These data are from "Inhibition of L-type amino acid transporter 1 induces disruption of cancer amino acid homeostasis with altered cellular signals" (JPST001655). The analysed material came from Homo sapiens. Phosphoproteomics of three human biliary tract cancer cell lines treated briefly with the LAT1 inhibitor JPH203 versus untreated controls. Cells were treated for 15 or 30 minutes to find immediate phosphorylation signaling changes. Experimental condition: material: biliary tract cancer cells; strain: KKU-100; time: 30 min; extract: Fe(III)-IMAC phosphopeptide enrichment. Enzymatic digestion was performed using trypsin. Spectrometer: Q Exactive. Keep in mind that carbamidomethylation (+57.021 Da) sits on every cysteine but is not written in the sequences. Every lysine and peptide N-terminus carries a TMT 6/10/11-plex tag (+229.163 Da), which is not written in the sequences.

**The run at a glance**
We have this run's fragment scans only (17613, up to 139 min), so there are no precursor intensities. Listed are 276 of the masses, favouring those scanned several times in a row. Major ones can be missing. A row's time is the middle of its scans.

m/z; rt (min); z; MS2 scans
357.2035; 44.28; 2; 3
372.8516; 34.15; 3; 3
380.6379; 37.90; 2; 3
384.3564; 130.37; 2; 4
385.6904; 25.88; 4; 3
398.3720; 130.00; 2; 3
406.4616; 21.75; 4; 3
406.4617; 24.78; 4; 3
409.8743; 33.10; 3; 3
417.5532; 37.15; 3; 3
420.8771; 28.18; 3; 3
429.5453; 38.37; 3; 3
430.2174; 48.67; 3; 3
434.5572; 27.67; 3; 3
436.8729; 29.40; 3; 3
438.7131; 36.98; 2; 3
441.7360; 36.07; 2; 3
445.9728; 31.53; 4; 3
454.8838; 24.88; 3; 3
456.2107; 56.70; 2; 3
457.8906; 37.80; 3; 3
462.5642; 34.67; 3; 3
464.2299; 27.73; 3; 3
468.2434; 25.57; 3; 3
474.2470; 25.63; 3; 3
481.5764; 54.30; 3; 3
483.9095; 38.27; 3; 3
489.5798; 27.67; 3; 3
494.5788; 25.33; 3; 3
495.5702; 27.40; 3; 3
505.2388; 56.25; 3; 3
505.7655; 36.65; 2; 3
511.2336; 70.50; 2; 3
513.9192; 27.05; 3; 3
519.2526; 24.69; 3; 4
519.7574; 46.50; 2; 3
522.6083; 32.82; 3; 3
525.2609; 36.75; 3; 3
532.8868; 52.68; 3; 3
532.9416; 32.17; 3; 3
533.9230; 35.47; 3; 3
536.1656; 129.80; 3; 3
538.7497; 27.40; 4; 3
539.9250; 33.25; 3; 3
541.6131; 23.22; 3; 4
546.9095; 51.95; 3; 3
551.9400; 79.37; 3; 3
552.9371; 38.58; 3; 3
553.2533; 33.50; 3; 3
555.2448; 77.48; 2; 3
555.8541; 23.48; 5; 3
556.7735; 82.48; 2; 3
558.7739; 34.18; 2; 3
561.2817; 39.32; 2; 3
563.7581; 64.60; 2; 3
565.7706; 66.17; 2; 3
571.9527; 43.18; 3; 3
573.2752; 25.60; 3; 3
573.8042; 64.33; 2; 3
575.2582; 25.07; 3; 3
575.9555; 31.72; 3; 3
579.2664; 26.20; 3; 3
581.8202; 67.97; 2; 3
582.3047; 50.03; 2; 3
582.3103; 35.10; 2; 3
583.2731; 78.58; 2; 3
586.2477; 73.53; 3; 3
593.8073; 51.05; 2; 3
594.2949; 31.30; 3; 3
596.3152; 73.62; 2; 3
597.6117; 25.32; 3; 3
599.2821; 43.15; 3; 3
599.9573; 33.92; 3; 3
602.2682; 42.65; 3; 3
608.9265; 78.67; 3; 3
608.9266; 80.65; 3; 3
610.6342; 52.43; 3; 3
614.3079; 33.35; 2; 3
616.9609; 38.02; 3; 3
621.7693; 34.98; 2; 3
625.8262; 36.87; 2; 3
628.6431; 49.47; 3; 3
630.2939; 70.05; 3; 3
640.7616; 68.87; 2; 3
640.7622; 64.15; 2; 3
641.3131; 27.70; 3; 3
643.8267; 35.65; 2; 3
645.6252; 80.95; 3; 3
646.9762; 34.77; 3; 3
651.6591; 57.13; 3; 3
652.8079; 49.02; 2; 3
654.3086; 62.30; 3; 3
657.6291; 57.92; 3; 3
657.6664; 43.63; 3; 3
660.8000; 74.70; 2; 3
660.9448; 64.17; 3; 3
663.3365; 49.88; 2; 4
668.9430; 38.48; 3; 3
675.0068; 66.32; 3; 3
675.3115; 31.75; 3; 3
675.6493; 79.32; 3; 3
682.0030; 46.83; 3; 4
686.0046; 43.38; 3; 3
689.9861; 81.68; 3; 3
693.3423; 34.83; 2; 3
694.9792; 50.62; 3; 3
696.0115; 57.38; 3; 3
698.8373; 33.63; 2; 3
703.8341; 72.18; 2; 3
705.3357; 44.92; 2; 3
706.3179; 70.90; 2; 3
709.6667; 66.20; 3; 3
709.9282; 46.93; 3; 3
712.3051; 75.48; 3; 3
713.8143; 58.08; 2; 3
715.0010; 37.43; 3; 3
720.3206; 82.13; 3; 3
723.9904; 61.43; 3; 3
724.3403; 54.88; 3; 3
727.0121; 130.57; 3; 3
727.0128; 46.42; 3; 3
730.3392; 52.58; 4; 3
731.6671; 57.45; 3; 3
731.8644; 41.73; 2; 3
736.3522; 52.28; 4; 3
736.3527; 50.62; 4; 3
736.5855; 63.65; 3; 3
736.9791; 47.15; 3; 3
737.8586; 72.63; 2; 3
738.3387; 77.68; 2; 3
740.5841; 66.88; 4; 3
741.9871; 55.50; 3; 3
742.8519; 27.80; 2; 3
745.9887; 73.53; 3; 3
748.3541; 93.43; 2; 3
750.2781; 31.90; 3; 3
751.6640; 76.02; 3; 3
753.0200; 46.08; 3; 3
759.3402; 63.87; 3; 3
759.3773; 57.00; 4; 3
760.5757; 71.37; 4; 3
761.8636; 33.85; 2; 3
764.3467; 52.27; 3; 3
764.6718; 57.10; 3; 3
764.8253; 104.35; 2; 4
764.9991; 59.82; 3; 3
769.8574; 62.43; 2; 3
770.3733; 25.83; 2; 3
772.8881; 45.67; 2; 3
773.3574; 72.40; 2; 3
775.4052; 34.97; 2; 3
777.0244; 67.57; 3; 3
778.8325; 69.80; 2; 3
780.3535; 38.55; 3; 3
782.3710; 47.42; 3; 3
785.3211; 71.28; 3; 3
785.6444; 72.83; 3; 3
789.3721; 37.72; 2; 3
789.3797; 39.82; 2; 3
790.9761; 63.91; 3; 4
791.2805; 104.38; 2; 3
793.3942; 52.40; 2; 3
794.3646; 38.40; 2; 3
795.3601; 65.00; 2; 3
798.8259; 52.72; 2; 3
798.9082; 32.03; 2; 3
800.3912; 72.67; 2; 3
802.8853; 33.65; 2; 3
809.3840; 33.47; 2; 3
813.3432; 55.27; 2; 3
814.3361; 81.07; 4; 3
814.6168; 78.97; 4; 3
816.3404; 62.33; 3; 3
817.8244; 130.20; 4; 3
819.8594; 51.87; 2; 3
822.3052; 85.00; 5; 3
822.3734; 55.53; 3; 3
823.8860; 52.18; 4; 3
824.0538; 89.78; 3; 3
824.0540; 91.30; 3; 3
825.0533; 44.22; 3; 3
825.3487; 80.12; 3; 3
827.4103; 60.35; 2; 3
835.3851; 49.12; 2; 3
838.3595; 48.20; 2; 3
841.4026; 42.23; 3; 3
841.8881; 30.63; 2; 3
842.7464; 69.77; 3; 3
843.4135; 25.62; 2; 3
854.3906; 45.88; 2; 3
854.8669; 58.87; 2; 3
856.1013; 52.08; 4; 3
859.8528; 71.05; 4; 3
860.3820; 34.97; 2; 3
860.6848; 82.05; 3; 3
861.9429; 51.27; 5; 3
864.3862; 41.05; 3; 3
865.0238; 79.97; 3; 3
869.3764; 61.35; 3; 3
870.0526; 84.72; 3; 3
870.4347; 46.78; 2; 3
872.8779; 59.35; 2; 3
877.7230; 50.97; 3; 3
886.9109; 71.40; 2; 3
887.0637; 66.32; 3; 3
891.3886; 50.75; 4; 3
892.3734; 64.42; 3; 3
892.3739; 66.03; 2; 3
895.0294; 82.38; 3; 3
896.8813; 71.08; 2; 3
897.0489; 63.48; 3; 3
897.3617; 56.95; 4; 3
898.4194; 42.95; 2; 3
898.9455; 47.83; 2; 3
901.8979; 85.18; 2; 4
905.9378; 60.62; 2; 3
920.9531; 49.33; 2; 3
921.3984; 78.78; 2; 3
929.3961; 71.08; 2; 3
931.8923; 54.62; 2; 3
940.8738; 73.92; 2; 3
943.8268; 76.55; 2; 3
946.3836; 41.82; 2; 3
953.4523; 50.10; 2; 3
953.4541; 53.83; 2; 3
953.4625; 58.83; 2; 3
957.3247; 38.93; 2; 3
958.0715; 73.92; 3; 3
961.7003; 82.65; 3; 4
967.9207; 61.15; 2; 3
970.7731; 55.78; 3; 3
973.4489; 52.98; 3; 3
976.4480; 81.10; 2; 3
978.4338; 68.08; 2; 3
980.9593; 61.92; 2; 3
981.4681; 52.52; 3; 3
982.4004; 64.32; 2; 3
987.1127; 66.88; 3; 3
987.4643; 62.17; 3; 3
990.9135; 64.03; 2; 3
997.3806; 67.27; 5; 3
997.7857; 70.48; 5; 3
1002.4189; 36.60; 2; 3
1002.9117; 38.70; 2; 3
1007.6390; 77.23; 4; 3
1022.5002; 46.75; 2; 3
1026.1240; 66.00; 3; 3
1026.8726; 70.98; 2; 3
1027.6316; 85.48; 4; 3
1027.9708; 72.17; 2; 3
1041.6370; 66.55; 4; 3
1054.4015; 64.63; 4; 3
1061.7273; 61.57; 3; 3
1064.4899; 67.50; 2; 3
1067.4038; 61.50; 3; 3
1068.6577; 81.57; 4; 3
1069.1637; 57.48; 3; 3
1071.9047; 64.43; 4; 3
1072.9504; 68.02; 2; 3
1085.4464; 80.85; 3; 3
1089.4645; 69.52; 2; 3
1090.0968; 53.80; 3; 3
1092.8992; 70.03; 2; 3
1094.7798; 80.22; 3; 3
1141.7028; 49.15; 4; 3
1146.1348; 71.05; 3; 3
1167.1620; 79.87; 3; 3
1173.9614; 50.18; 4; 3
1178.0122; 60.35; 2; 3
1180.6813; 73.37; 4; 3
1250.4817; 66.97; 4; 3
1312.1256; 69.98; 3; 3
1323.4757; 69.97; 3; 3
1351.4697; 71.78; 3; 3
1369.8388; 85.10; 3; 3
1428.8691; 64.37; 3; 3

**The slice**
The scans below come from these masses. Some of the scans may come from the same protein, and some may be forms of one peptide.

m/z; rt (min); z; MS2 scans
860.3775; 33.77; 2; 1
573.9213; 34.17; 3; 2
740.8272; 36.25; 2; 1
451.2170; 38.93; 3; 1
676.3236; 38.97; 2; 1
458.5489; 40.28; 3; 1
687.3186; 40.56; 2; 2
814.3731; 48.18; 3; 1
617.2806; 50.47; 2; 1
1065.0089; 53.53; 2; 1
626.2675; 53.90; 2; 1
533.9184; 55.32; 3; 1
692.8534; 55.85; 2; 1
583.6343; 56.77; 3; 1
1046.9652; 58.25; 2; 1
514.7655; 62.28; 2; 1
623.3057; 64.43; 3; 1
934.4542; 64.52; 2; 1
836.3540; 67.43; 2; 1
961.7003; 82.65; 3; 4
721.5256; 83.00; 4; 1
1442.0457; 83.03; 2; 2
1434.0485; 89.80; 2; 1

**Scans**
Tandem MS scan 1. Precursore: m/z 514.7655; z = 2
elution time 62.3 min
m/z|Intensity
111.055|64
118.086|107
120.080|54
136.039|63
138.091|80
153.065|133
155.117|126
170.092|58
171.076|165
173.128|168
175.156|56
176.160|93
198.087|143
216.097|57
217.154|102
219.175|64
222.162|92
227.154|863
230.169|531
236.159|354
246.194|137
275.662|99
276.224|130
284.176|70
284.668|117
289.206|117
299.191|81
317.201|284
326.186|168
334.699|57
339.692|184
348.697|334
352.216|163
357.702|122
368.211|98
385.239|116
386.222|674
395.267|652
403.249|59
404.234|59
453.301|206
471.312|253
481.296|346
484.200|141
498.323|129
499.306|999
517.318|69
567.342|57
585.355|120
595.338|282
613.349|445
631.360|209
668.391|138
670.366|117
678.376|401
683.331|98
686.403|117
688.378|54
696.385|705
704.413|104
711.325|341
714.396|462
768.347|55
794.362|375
Fragment ions: y1 +V = 118.086, y2 +V = 217.154, b1 +S = 317.201, b2 +S[Phospho] = 484.200, b4 +LN = 711.325, b2-H3PO4 = 386.222, b3-H3PO4 = 499.306, b4-H3PO4 = 613.349, b5-H3PO4 = 714.396, b5-H2O = 794.362, a1 = 289.206, a4 = 683.331, intact tag = 230.169
Plausible peptides:
1. SS[Phospho]LNTVV | good, 95%
From: Integral membrane protein DGCR2/IDD (DGCR2, P98153)

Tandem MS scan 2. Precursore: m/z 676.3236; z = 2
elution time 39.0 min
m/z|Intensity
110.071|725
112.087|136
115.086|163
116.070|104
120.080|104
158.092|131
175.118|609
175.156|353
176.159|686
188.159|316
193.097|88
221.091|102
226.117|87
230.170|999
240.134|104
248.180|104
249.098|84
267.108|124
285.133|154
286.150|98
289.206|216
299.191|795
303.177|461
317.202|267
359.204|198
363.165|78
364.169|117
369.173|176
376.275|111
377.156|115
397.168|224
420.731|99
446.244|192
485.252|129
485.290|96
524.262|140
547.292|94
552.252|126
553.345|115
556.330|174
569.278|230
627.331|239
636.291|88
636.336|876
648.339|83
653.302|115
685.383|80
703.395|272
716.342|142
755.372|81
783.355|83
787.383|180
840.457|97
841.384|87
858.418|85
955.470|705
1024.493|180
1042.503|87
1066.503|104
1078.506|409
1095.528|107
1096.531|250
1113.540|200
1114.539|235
Fragment ions: y1 +R = 175.118, y2 +Q = 303.177, y4 +HE = 569.278, y5 +F = 716.342, y6 +A = 787.383, y7 +A = 858.418, y8 +P = 955.470, b1 +S[Phospho] = 397.168, b4 +PAA = 636.291, b5 +F = 783.355, y1-NH3 = 158.092, y2-NH3 = 286.150, y4-NH3 = 552.252, y7-NH3 = 841.384, b5-H3PO4 = 685.383, a1 = 369.173, prec-H3PO4++ = 627.331, internal-PAA = 240.134, internal-PAAFH = 524.262, internal-PAAFHE = 653.302, H immonium = 110.071, R-NH3 immonium = 112.087, F immonium = 120.080, intact tag = 230.170
Plausible peptides:
1. S[Phospho]PAAFHEQR | firm, 99%
From: Myocardin-related transcription factor A (MRTFA, Q969V6)

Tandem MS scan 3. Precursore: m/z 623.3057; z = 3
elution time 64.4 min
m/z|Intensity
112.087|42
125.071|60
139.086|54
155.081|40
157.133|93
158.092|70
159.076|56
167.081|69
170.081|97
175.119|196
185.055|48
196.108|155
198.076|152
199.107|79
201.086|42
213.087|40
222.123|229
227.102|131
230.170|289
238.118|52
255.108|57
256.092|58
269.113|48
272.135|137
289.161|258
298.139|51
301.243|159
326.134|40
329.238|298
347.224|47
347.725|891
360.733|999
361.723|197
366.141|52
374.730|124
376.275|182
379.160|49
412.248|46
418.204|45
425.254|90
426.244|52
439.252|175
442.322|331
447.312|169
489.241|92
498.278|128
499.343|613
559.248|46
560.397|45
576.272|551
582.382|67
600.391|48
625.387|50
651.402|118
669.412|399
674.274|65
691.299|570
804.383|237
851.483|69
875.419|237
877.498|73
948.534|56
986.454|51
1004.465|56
Fragment ions: y1 +R = 175.119, y2 +N = 289.161, y3 +E = 418.204, y4 +A = 489.241, y5 +S = 576.272, y6 +D = 691.299, y7 +I = 804.383, y8 +A = 875.419, y9 +E = 1004.465, b1 +V = 329.238, b2 +L = 442.322, b3 +G = 499.343, b4 +T = 600.391, y1-NH3 = 158.092, y2-NH3 = 272.135, y5-NH3 = 559.248, y6-NH3 = 674.274, y9-H2O = 986.454, b4-H2O = 582.382, b5-H3PO4 = 669.412, a1 = 301.243, internal-GT = 159.076, internal-PE-CO = 199.107, internal-EA = 201.086, internal-PE = 227.102, internal-PEA = 298.139, R-NH3 immonium = 112.087, intact tag = 230.170
Plausible peptides:
1. VLGTS[Phospho]PEAIDSAENR | firm, 98%
From: Multifunctional protein CAD (CAD, P27708)

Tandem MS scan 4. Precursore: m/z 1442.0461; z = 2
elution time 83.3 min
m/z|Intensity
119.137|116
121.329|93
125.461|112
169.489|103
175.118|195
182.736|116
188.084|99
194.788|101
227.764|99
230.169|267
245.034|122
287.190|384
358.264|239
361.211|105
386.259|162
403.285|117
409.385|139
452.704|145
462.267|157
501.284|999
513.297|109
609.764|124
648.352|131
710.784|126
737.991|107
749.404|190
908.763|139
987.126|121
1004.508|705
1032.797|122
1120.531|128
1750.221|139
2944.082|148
Fragment ions: y1 +R = 175.118, y4 +SSL = 462.267, b1 +G = 287.190, b2 +V = 386.259, b3 +D = 501.284, b4 +F = 648.352, a2 = 358.264, intact tag = 230.169
Plausible peptides:
1. GVDFES[Phospho]SEDDDDDPFM[Oxidation]NT[Phospho]SSLR | tentative, 40%
2. GVDFESS[Phospho]EDDDDDPFM[Oxidation]NT[Phospho]SSLR | speculative, 20%
3. GVDFES[Phospho]S[Phospho]EDDDDDPFM[Oxidation]NTSSLR | speculative, 15%
The peaks do not settle the modification site.
From: Double-strand break repair protein MRE11 (MRE11, P49959), if the peptide is right

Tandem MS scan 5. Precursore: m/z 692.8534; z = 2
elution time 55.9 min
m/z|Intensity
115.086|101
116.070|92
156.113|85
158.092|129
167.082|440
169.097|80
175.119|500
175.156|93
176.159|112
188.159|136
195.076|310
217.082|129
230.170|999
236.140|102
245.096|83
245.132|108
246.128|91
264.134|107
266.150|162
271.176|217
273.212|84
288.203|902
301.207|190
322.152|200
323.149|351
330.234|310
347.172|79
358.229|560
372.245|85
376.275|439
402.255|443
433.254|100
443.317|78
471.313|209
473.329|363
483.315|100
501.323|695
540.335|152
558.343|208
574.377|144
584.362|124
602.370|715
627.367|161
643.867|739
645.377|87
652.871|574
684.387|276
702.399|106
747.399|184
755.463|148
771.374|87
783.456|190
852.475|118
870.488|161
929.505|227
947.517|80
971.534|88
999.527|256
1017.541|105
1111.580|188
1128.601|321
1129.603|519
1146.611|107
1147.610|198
Fragment ions: y1 +R = 175.119, y2 +I = 288.203, b1 +Q = 358.229, b2 +L = 471.313, b3 +S = 558.343, b4 +S = 645.377, b5 +G = 702.399, y1-NH3 = 158.092, y2-NH3 = 271.176, y9-H3PO4 = 929.505, b3-H2O = 540.335, b4-H2O = 627.367, b5-H2O = 684.387, b6-H2O = 783.456, b7-H3PO4 = 870.488, b8-H3PO4 = 999.527, a1 = 330.234, a2 = 443.317, prec-H3PO4++ = 643.867, intact tag = 230.170
Plausible peptides:
1. QLSSGVS[Phospho]EIR | tentative, 55%
2. QLS[Phospho]SGVSEIR | speculative, 35%
3. QLSS[Phospho]GVSEIR | speculative, 5%
The peaks do not settle the modification site.
From: Heat shock protein beta-1 (HSPB1, P04792)

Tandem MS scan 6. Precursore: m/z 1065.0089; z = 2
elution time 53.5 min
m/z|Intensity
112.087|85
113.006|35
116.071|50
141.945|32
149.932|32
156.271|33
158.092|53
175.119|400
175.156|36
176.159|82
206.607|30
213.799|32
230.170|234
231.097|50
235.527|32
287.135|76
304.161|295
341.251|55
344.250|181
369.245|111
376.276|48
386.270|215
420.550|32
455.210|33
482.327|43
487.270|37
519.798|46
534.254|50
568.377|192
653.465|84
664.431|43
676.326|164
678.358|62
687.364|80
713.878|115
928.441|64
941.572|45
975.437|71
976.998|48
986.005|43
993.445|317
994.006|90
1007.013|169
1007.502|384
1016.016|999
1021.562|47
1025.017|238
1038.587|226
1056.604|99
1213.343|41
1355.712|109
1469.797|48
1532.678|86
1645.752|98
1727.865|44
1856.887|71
Fragment ions: y1 +R = 175.119, y2 +E = 304.161, y4 +TE = 534.254, y6 +AA = 676.326, y9 +STE = 993.445, b1 +R = 386.270, y1-NH3 = 158.092, y2-NH3 = 287.135, y9-H2O = 975.437, y15-H3PO4 = 1532.678, y16-H3PO4 = 1645.752, b2-NH3 = 482.327, b3-H3PO4 = 568.377, b8-H3PO4 = 1038.587, b8-H3PO4++ = 519.798, b11-H3PO4 = 1355.712, b11-H3PO4++ = 678.358, b12-H3PO4++ = 713.878, b15-H3PO4 = 1727.865, prec-H3PO4++ = 1016.016, internal-TE = 231.097, R-NH3 immonium = 112.087, intact tag = 230.170
Plausible peptides:
1. RLS[Phospho]LGQGDSTEAATEER | good, 85%
2. RLSLGQGDS[Phospho]TEAATEER | speculative, 10%
The peaks do not settle the modification site.
From: Protein FAM83H (FAM83H, Q6ZRV2)

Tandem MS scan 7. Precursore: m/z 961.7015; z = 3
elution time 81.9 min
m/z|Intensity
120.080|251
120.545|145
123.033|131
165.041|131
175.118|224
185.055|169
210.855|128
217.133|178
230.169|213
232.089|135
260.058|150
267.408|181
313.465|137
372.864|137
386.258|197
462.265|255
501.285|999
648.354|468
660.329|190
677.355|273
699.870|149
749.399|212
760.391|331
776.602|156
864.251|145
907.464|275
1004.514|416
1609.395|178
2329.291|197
Fragment ions: y1 +R = 175.118, y4 +SSL = 462.265, y6 +NT = 677.355, b2 +GV = 386.258, b3 +D = 501.285, b4 +F = 648.354, y6-NH3 = 660.329, y7-CH4SO = 760.391, y8-CH4SO = 907.464, y9-CH4SO = 1004.514, F immonium = 120.080, intact tag = 230.169
Plausible peptides:
1. GVDFES[Phospho]S[Phospho]EDDDDDPFM[Oxidation]NTSSLR | good, 85%
From: Double-strand break repair protein MRE11 (MRE11, P49959)

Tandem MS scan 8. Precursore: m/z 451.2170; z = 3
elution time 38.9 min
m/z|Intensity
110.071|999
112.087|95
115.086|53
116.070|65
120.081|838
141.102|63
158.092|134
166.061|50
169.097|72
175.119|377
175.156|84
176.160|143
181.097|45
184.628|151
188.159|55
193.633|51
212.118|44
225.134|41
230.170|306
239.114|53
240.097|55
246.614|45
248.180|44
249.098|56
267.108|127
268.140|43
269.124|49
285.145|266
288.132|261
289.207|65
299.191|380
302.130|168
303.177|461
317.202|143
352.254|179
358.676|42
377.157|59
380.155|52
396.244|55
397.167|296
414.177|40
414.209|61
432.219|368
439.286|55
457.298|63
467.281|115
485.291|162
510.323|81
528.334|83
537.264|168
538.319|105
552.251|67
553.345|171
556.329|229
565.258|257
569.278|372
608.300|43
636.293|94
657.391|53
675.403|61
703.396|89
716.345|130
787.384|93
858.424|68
Same neutral mass as scan 2, in a different charge state and at about the same time. Recurring here: that scan's b1, b4, y1, y2, y4, y5, y6 and y7.
Fragment ions: y1 +R = 175.119, y2 +Q = 303.177, y3 +E = 432.219, y4 +H = 569.278, y4++ = 285.145, y5 +F = 716.345, y5++ = 358.676, y6 +A = 787.384, y7 +A = 858.424, b1 +S[Phospho] = 397.167, b3 +PA = 565.258, b4 +A = 636.293, y1-NH3 = 158.092, y3-H2O = 414.209, y4-NH3 = 552.251, b2-H3PO4 = 396.244, b3-H3PO4 = 467.281, b4-H3PO4 = 538.319, a3 = 537.264, a4 = 608.300, internal-PA-CO = 141.102, internal-PA = 169.097, internal-HE-CO = 239.114, internal-HE-H2O = 249.098, internal-HE = 267.108, internal-FHE = 414.177, H immonium = 110.071, R-NH3 immonium = 112.087, F immonium = 120.081, intact tag = 230.170
Plausible peptides:
1. S[Phospho]PAAFHEQR | firm, 99%
From: Myocardin-related transcription factor A (MRTFA, Q969V6)

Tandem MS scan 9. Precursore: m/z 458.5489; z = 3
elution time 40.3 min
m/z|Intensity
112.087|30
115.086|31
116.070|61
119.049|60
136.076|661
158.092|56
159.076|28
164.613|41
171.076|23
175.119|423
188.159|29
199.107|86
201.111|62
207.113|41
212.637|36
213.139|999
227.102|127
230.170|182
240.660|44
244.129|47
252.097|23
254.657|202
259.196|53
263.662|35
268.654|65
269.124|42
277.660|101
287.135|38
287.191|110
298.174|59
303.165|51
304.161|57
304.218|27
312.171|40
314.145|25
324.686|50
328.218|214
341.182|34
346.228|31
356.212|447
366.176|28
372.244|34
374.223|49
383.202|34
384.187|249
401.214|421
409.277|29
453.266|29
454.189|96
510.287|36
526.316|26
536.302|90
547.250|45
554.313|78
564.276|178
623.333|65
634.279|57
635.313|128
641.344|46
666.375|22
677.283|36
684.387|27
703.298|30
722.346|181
Fragment ions: y1 +R = 175.119, y2 +E = 304.161, y3 +P = 401.214, y3++ = 201.111, y4 +Y = 564.276, y5 +A = 635.313, y6 +S = 722.346, b1 +G = 287.191, b2 +S[Phospho] = 454.189, y1-NH3 = 158.092, y2-NH3 = 287.135, y3-H2O = 383.202, y3-NH3 = 384.187, y4-NH3 = 547.250, b2-H3PO4 = 356.212, b3-H3PO4 = 453.266, b4-H3PO4 = 554.313, b4-H2O = 634.279, b5-H3PO4 = 641.344, a1 = 259.196, internal-SA = 159.076, internal-PT = 199.107, internal-PE = 227.102, R-NH3 immonium = 112.087, Y immonium = 136.076, intact tag = 230.170
Plausible peptides:
1. GS[Phospho]PTSAYPER | firm, 98%
From: Protein FAM83H (FAM83H, Q6ZRV2)

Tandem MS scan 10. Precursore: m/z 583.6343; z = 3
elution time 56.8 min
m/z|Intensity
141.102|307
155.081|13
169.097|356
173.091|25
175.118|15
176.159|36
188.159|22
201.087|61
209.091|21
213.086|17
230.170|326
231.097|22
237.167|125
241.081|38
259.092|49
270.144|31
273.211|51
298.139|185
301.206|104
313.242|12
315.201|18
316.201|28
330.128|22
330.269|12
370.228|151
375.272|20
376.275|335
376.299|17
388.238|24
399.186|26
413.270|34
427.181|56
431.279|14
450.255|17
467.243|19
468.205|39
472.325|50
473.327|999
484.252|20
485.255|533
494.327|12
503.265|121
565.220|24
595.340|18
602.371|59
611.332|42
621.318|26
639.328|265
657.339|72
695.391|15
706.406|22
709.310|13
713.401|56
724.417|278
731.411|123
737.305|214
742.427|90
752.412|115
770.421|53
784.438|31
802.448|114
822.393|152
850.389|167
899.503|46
Fragment ions: y1 +K = 376.275, y2 +P = 473.327, y2++ = 237.167, y3 +E = 602.371, y4 +E = 731.411, y5 +A = 802.448, y6 +P = 899.503, y6++ = 450.255, b1 +A = 301.206, b2 +S[Phospho] = 468.205, b5 +DPG = 737.305, b6 +L = 850.389, y4-H2O = 713.401, y5-H2O = 784.438, b2-H3PO4 = 370.228, b3-H3PO4 = 485.255, b3-H2O = 565.220, b5-H3PO4 = 639.328, b6-H3PO4 = 752.412, a1 = 273.211, a5 = 709.310, a6 = 822.393, internal-PA-CO = 141.102, internal-PG = 155.081, internal-PA = 169.097, internal-AE-CO = 173.091, internal-AE = 201.087, internal-DP = 213.086, internal-EE-CO = 231.097, internal-EE-H2O = 241.081, internal-EE = 259.092, internal-PAE = 298.139, internal-AEE = 330.128, internal-PAEE = 427.181, intact tag = 230.170
Plausible peptides:
1. AS[Phospho]DPGLPAEEPK | firm, 99%
From: Multifunctional protein CAD (CAD, P27708)

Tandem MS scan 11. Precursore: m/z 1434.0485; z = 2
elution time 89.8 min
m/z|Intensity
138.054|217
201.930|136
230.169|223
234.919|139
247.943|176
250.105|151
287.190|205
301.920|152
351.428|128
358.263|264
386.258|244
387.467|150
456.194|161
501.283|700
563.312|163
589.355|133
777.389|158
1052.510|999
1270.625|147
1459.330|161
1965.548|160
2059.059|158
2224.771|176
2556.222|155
Fragment ions: y5 = 563.312, y9 = 1052.510, b1 +G = 287.190, b2 +V = 386.258, b3 +D = 501.283, b5 +FE = 777.389, a2 = 358.263, intact tag = 230.169
Plausible peptides:
1. GVDFES[Phospho]S[Phospho]EDDDDDPFMNTSSLR | good, 90%
From: Double-strand break repair protein MRE11 (MRE11, P49959)

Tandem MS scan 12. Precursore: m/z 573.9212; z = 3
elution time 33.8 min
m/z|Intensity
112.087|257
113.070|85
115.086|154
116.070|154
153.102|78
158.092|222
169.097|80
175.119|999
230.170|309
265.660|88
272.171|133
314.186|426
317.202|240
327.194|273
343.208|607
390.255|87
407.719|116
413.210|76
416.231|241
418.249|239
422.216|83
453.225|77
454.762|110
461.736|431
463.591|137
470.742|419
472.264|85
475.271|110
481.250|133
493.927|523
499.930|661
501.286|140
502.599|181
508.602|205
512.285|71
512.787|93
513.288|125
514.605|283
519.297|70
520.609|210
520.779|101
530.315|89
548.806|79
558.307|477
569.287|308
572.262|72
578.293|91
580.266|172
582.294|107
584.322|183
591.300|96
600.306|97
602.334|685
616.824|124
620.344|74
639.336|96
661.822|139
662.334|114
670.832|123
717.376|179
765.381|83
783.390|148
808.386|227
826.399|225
Fragment ions: y1 +R = 175.119, y3 +PA = 343.208, b1 +S = 317.202, b2 +T = 418.249, b3 +T = 519.297, y1-NH3 = 158.092, y5-H3PO4 = 572.262, y7-H3PO4++ = 413.210, y8-H3PO4++ = 461.736, b3-H2O = 501.286, b4-H3PO4 = 602.334, a2 = 390.255, R-NH3 immonium = 112.087, intact tag = 230.170
Plausible peptides:
1. STTT[Phospho]PPRCS[Phospho]PAR | good, 95%
From: Helicase SRCAP (SRCAP, Q6ZRS2)

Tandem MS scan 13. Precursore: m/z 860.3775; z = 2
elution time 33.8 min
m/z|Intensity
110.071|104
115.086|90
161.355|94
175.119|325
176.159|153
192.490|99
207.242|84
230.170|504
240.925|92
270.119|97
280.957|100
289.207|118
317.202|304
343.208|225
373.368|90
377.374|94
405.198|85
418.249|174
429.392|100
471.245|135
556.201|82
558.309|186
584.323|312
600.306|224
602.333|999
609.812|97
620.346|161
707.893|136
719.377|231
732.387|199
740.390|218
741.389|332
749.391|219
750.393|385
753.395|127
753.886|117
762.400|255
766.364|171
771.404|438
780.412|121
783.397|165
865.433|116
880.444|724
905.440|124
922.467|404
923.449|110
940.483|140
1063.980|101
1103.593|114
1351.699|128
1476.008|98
Same neutral mass as scan 12, at another charge and at about the same time. Shared peaks include scan 12's b1, b2, y1 and y3.
Fragment ions: y1 +R = 175.119, y3 +PA = 343.208, b1 +S = 317.202, b2 +T = 418.249, y8-H3PO4 = 922.467, b4-H3PO4 = 602.333, a1 = 289.207, intact tag = 230.170
Plausible peptides:
1. STTT[Phospho]PPRCS[Phospho]PAR | fair, 80%
2. STT[Phospho]T[Phospho]PPRCSPAR | speculative, 5%
The peaks do not settle the modification site.
From: Helicase SRCAP (SRCAP, Q6ZRS2)

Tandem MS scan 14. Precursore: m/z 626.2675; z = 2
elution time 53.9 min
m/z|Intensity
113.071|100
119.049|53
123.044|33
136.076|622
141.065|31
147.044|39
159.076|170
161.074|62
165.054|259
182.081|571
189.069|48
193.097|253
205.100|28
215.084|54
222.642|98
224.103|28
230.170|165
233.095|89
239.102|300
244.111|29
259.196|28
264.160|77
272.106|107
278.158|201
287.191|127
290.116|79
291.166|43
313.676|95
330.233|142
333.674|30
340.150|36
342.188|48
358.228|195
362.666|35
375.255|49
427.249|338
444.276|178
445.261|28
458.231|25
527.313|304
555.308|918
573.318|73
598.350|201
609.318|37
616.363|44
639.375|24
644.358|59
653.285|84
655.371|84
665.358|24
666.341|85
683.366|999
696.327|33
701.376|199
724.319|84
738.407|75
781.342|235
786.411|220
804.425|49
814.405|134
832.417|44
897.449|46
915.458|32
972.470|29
Fragment ions: y1 +Y = 182.081, y2 +G = 239.102, y3 +T = 340.150, b1 +G = 287.191, b2 +A = 358.228, b4 +S[Phospho]Q = 653.285, b5 +A = 724.319, b6 +G = 781.342, b3-H3PO4 = 427.249, b4-H3PO4 = 555.308, b6-H3PO4 = 683.366, b7-H3PO4 = 814.405, b8-H3PO4 = 915.458, b9-H3PO4 = 972.470, a1 = 259.196, a2 = 330.233, a5 = 696.327, internal-TG-H2O = 141.065, internal-TG = 159.076, internal-GM-CO = 161.074, internal-GM = 189.069, internal-MT-CO = 205.100, internal-MT-H2O = 215.084, internal-MT = 233.095, internal-GMT-H2O = 272.106, internal-GMT = 290.116, Y immonium = 136.076, intact tag = 230.170
Plausible peptides:
1. GAS[Phospho]QAGMTGY | firm, 99%
From: Transgelin (TAGLN, Q01995) (or a close relative)

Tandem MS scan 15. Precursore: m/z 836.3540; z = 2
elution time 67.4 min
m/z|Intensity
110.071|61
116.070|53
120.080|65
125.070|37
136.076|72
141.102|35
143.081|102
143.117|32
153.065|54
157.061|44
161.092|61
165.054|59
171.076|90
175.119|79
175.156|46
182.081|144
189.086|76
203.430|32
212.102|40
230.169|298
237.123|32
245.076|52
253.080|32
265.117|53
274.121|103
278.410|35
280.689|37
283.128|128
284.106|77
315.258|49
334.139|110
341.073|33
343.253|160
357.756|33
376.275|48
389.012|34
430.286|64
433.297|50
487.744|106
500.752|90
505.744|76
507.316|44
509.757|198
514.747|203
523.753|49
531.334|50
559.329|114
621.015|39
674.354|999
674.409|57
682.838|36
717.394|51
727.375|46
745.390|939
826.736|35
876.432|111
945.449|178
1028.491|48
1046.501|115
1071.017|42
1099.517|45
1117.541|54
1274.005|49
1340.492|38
Fragment ions: y1 +Y = 182.081, y2 +T = 283.128, b1 +I = 343.253, b2 +S = 430.286, b3 +E = 559.329, b4 +D = 674.354, b5 +A = 745.390, b6 +M = 876.432, y2-H2O = 265.117, b5-H2O = 727.375, b7-H3PO4 = 945.449, b8-H3PO4 = 1046.501, b9-H3PO4 = 1117.541, a1 = 315.258, a3 = 531.334, a5 = 717.394, internal-ST-CO = 161.092, internal-ST-H2O = 171.076, internal-ST = 189.086, internal-ED = 245.076, Y immonium = 136.076, intact tag = 230.169
Plausible peptides:
1. ISEDAMS[Phospho]TASSTY | good, 85%
2. ISEDAMST[Phospho]ASSTY | speculative, 10%
The peaks do not settle the modification site.
From: Serine/threonine-protein phosphatase 4 regulatory subunit 1 (PPP4R1, Q8TF05)

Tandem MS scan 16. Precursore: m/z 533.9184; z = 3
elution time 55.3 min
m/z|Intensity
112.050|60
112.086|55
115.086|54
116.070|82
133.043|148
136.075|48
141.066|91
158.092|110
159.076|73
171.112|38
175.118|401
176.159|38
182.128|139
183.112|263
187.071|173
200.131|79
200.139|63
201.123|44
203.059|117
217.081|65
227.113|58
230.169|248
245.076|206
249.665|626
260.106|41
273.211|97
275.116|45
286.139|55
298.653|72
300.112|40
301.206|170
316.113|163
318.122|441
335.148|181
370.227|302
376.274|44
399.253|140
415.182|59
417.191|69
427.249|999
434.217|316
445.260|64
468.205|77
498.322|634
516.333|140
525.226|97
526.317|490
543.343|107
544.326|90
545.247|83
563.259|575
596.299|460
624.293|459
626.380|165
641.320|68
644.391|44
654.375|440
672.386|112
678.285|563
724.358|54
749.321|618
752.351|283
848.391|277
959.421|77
Fragment ions: y1 +R = 175.118, y2 +C = 335.148, y3 +V = 434.217, y4 +E = 563.259, y5 +D = 678.285, y6 +A = 749.321, y7 +V = 848.391, b1 +A = 301.206, b2 +S[Phospho] = 468.205, b3 +G = 525.226, b4 +V = 624.293, b5 +Q = 752.351, y1-NH3 = 158.092, y2-NH3 = 318.122, y3-NH3 = 417.191, y4-H2O = 545.247, y8-NH3 = 959.421, b2-H3PO4 = 370.227, b3-H3PO4 = 427.249, b4-H3PO4 = 526.317, b5-H3PO4 = 654.375, a1 = 273.211, a4 = 596.299, a5 = 724.358, internal-AD-CO = 159.076, internal-VA = 171.112, internal-AD = 187.071, internal-DE-CO = 217.081, internal-DE = 245.076, internal-VC = 260.106, internal-VAD = 286.139, internal-ADE = 316.113, internal-VADE = 415.182, R-NH3 immonium = 112.086, C(cam) immonium = 133.043, intact tag = 230.169
Plausible peptides:
1. AS[Phospho]GVQVADEVCR | firm, 99%
From: Destrin (DSTN, P60981)

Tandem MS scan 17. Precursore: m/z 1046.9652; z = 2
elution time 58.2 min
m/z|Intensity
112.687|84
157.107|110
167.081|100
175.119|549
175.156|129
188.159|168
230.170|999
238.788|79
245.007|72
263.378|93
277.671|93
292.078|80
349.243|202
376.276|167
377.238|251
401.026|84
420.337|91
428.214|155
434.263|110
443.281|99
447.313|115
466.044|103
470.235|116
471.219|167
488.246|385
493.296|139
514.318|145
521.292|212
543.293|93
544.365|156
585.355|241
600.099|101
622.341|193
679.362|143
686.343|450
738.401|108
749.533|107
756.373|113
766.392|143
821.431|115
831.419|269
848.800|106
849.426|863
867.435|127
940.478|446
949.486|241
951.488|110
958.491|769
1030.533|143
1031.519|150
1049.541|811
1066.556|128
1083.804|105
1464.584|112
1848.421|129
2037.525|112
Fragment ions: y1 +R = 175.119, y4 +PSE = 488.246, y6 +PT = 686.343, b1 +F = 377.238, b2 +G = 434.263, b3 +S = 521.292, b4 +T = 622.341, b5 +G = 679.362, b6 +S = 766.392, y1-H2O = 157.107, y4-H2O = 470.235, y4-NH3 = 471.219, y9-H3PO4 = 951.488, b7-H3PO4 = 849.426, a1 = 349.243, a3 = 493.296, a6 = 738.401, intact tag = 230.170
Plausible peptides:
1. FGSTGST[Phospho]PPVS[Phospho]PTPSER | good, 90%
From: Myocardin-related transcription factor A (MRTFA, Q969V6)

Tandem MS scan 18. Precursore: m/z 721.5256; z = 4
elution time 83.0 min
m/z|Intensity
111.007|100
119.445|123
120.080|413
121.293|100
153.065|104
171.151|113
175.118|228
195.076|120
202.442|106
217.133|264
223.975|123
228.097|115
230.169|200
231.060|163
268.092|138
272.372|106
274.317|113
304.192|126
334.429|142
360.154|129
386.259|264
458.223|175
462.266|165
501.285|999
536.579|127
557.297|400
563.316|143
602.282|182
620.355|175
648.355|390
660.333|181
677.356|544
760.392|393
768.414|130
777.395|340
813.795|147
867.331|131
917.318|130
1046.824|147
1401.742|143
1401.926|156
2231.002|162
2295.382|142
Same neutral mass as scan 7, in a different charge state. Recurring here: that scan's b2, b3, b4, y1, y4 and y6.
Fragment ions: y1 +R = 175.118, y4 +SSL = 462.266, y5 +T = 563.316, y6 +N = 677.356, b2 +GV = 386.259, b3 +D = 501.285, b4 +F = 648.355, b5 +E = 777.395, y6-NH3 = 660.333, y7-CH4SO = 760.392, a4 = 620.355, internal-DD = 231.060, internal-DPF = 360.154, F immonium = 120.080, intact tag = 230.169
Plausible peptides:
1. GVDFES[Phospho]S[Phospho]EDDDDDPFM[Oxidation]NTSSLR | good, 90%
From: Double-strand break repair protein MRE11 (MRE11, P49959)

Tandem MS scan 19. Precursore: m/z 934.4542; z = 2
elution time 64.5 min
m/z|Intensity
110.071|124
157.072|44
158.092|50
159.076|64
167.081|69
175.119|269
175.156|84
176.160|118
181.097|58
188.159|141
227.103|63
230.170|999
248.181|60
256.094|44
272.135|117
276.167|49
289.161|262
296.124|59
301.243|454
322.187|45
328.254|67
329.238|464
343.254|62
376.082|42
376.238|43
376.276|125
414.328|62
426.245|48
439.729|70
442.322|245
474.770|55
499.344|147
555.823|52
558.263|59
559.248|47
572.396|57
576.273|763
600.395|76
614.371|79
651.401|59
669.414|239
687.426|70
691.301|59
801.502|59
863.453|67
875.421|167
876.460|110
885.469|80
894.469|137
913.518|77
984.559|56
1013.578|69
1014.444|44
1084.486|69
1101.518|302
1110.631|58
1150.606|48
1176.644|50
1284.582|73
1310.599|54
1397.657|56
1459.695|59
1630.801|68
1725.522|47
Same neutral mass as scan 3, at another charge and at about the same time. The peaks in common include that scan's b2, b3, b4, y1, y2, y5, y6 and y8.
Fragment ions: y1 +R = 175.119, y2 +N = 289.161, y5 +SAE = 576.273, y6 +D = 691.301, y8 +AI = 875.421, y10 +PE = 1101.518, b1 +V = 329.238, b2 +L = 442.322, b3 +G = 499.344, b4 +T = 600.395, y1-NH3 = 158.092, y2-NH3 = 272.135, y5-H2O = 558.263, y5-NH3 = 559.248, y10-NH3 = 1084.486, b5-H3PO4 = 669.414, a1 = 301.243, a2 = 414.328, a4 = 572.396, prec-H3PO4++ = 885.469, internal-GT = 159.076, internal-PE = 227.103, intact tag = 230.170
Plausible peptides:
1. VLGTS[Phospho]PEAIDSAENR | firm, 98%
From: Multifunctional protein CAD (CAD, P27708)

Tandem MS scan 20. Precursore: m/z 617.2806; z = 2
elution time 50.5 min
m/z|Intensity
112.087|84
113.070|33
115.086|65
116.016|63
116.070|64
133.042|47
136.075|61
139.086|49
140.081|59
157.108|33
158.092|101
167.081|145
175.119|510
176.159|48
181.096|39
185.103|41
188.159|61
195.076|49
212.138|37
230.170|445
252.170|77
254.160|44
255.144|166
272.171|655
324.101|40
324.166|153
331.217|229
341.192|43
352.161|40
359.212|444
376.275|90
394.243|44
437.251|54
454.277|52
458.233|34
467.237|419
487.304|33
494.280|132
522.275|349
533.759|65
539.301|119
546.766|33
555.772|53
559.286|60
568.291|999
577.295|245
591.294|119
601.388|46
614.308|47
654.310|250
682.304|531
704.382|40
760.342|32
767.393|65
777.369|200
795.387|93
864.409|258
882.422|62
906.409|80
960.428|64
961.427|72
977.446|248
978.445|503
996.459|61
Fragment ions: y1 +R = 175.119, y2 +P = 272.171, b1 +E = 359.212, b2 +Y = 522.275, b3 +C = 682.304, b4 +L = 795.387, y1-H2O = 157.108, y1-NH3 = 158.092, y2-H2O = 254.160, y2-NH3 = 255.144, y3-H3PO4 = 341.192, y4-H3PO4 = 454.277, y5-H3PO4 = 614.308, b5-H3PO4 = 864.409, a1 = 331.217, a2 = 494.280, a3 = 654.310, a4 = 767.393, prec-H3PO4++ = 568.291, internal-YC = 324.101, R-NH3 immonium = 112.087, C(cam) immonium = 133.042, Y immonium = 136.075, intact tag = 230.170
Plausible peptides:
1. EYCLS[Phospho]PR | firm, 99%
From: Holliday junction recognition protein (HJURP, Q8NCD3)

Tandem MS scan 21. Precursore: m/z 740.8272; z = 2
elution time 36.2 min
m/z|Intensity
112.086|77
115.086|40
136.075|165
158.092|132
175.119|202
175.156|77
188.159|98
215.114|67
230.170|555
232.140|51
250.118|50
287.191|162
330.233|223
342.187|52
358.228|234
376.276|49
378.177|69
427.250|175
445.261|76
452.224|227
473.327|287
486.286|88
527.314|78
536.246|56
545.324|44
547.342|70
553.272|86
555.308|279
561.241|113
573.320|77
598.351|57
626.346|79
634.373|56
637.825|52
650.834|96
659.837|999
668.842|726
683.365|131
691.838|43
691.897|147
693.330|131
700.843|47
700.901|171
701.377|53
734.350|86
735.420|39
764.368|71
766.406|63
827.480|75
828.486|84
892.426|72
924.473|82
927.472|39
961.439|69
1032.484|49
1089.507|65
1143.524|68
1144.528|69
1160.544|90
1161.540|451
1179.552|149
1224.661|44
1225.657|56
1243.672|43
Fragment ions: y1 +R = 175.119, y2 +G = 232.140, y4 +GY = 452.224, y5 +T = 553.272, b1 +G = 287.191, b2 +A = 358.228, y1-NH3 = 158.092, y2-NH3 = 215.114, y3-NH3 = 378.177, y5-NH3 = 536.246, y7-CH4SO = 693.330, y8-CH4SO = 764.368, y9-CH4SO = 892.426, b3-H3PO4 = 427.250, b4-H3PO4 = 555.308, b5-H3PO4 = 626.346, b6-H3PO4 = 683.365, a2 = 330.233, prec-H3PO4++ = 691.838, R-NH3 immonium = 112.086, Y immonium = 136.075, intact tag = 230.170
Plausible peptides:
1. GAS[Phospho]QAGM[Oxidation]TGYGR | good, 95%
From: Transgelin (TAGLN, Q01995)

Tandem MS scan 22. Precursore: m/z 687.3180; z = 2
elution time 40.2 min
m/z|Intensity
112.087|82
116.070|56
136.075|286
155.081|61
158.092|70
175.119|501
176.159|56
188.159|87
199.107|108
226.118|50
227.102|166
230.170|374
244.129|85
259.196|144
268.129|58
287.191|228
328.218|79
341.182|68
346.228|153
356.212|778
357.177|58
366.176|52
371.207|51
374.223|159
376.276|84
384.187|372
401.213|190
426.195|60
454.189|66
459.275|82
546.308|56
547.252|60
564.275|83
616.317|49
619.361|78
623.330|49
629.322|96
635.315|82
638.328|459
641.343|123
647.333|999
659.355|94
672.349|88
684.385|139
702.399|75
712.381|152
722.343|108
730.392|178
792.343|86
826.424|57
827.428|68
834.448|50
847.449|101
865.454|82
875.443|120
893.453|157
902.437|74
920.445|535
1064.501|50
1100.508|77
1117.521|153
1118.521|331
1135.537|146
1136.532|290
Same neutral mass as scan 9, in a different charge state and at about the same time. Shared peaks include that scan's b1, b2, y1, y3, y4, y5 and y6.
Fragment ions: y1 +R = 175.119, y3 +PE = 401.213, y4 +Y = 564.275, y5 +A = 635.315, y6 +S = 722.343, y8 +PT = 920.445, b1 +G = 287.191, b2 +S[Phospho] = 454.189, y1-NH3 = 158.092, y3-NH3 = 384.187, y4-NH3 = 547.252, y8-H2O = 902.437, b2-H3PO4 = 356.212, b5-H3PO4 = 641.343, b6-H3PO4 = 712.381, b6-H2O = 792.343, b7-H3PO4 = 875.443, a1 = 259.196, a2 = 426.195, prec-H3PO4++ = 638.328, internal-PT = 199.107, internal-PE = 227.102, internal-PTSA = 357.177, R-NH3 immonium = 112.087, Y immonium = 136.075, intact tag = 230.170
Plausible peptides:
1. GS[Phospho]PTSAYPER | firm, 99%
From: Protein FAM83H (FAM83H, Q6ZRV2)

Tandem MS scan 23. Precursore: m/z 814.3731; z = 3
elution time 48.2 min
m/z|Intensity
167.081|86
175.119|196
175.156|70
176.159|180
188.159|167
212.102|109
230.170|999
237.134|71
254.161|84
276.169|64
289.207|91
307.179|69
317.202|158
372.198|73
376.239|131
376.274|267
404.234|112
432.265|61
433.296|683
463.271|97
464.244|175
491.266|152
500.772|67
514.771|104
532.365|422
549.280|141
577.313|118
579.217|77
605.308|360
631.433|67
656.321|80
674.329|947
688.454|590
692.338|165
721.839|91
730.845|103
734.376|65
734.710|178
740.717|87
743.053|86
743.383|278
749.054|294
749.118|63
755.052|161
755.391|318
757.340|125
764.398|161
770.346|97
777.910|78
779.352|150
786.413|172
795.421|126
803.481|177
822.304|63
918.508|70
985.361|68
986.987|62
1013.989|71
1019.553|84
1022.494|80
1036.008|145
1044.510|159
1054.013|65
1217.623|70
Fragment ions: y1 +K = 376.274, y2 +G = 433.296, y3 +V = 532.365, y4 +V = 631.433, y5 +G = 688.454, y6 +D = 803.481, y7 +D = 918.508, y8 +T = 1019.553, b1 +S = 317.202, b2 +S = 404.234, b3 +S = 491.266, b4 +N = 605.308, y10-H3PO4 = 1217.623, y13-H3PO4++ = 786.413, b5-H3PO4 = 674.329, b7-H3PO4++ = 464.244, b8-H3PO4++ = 514.771, a1 = 289.207, a2 = 376.239, a3 = 463.271, a4 = 577.313, internal-PR = 254.161, intact tag = 230.170
Plausible peptides:
1. SSSNS[Phospho]PRTS[Phospho]ETDDGVVGK | fair, 75%
2. SSSNS[Phospho]PRTSET[Phospho]DDGVVGK | speculative, 10%
3. SSSNS[Phospho]PRT[Phospho]SETDDGVVGK | speculative, 5%
4. SSSNSPRT[Phospho]S[Phospho]ETDDGVVGK | speculative, 5%
The peaks do not settle the modification site.
From: Nuclear factor interleukin-3-regulated protein (NFIL3, Q16649)

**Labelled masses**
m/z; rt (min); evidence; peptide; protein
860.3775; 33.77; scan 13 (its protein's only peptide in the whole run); STTT[Phospho]PPRCS[Phospho]PAR (site uncertain); SRCAP (rests on one peptide)
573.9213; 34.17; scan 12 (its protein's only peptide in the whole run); STTT[Phospho]PPRCS[Phospho]PAR; SRCAP (rests on one peptide)
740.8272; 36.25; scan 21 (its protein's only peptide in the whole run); GAS[Phospho]QAGM[Oxidation]TGYGR; TAGLN (rests on one peptide)
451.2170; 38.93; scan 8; S[Phospho]PAAFHEQR; MRTFA
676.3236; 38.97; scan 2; S[Phospho]PAAFHEQR; MRTFA
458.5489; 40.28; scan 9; GS[Phospho]PTSAYPER; FAM83H
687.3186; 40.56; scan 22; GS[Phospho]PTSAYPER; FAM83H
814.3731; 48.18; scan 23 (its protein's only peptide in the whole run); SSSNS[Phospho]PRTS[Phospho]ETDDGVVGK (site uncertain); NFIL3 (rests on one peptide)
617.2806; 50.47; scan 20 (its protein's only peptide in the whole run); EYCLS[Phospho]PR; HJURP (rests on one peptide)
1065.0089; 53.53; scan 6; RLS[Phospho]LGQGDSTEAATEER (site uncertain); FAM83H
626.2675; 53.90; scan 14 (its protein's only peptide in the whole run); GAS[Phospho]QAGMTGY; TAGLN (or a close relative) (rests on one peptide)
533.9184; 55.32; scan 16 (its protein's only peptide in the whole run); AS[Phospho]GVQVADEVCR; DSTN (rests on one peptide)
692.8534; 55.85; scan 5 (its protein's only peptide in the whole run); QLSSGVS[Phospho]EIR (site uncertain); HSPB1 (rests on one peptide)
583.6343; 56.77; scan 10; AS[Phospho]DPGLPAEEPK; CAD
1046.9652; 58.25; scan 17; FGSTGST[Phospho]PPVS[Phospho]PTPSER; MRTFA
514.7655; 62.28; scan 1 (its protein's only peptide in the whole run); SS[Phospho]LNTVV; DGCR2 (rests on one peptide)
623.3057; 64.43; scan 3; VLGTS[Phospho]PEAIDSAENR; CAD
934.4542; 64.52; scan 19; VLGTS[Phospho]PEAIDSAENR; CAD
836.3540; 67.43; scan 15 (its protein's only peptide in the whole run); ISEDAMS[Phospho]TASSTY (site uncertain); PPP4R1 (rests on one peptide)
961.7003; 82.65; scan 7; GVDFES[Phospho]S[Phospho]EDDDDDPFM[Oxidation]NTSSLR; MRE11
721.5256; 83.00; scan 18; GVDFES[Phospho]S[Phospho]EDDDDDPFM[Oxidation]NTSSLR; MRE11
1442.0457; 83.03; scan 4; GVDFES[Phospho]SEDDDDDPFM[Oxidation]NT[Phospho]SSLR (only a guess); MRE11, if the peptide is right
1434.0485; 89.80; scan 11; GVDFES[Phospho]S[Phospho]EDDDDDPFMNTSSLR; MRE11

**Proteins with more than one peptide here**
- Scans 2, 8 and 17: 2 peptides of Myocardin-related transcription factor A (MRTFA, Q969V6). These scans cover residues 6-14 and 444-460 of its 931 residues.
- Scans 3, 10 and 19: 2 peptides of Multifunctional protein CAD (CAD, P27708). These scans cover residues 1034-1048 and 1858-1869 of its 2225 residues.
- Scans 6, 9 and 22: 2 peptides of Protein FAM83H (FAM83H, Q6ZRV2). These scans cover residues 869-878 and 1001-1017 of its 1179 residues.
- Scans 14 and 21: 2 peptides of Transgelin (TAGLN, Q01995). These scans cover residues 184-195 of its 201 residues. 1 of the peptides could also come from a close relative.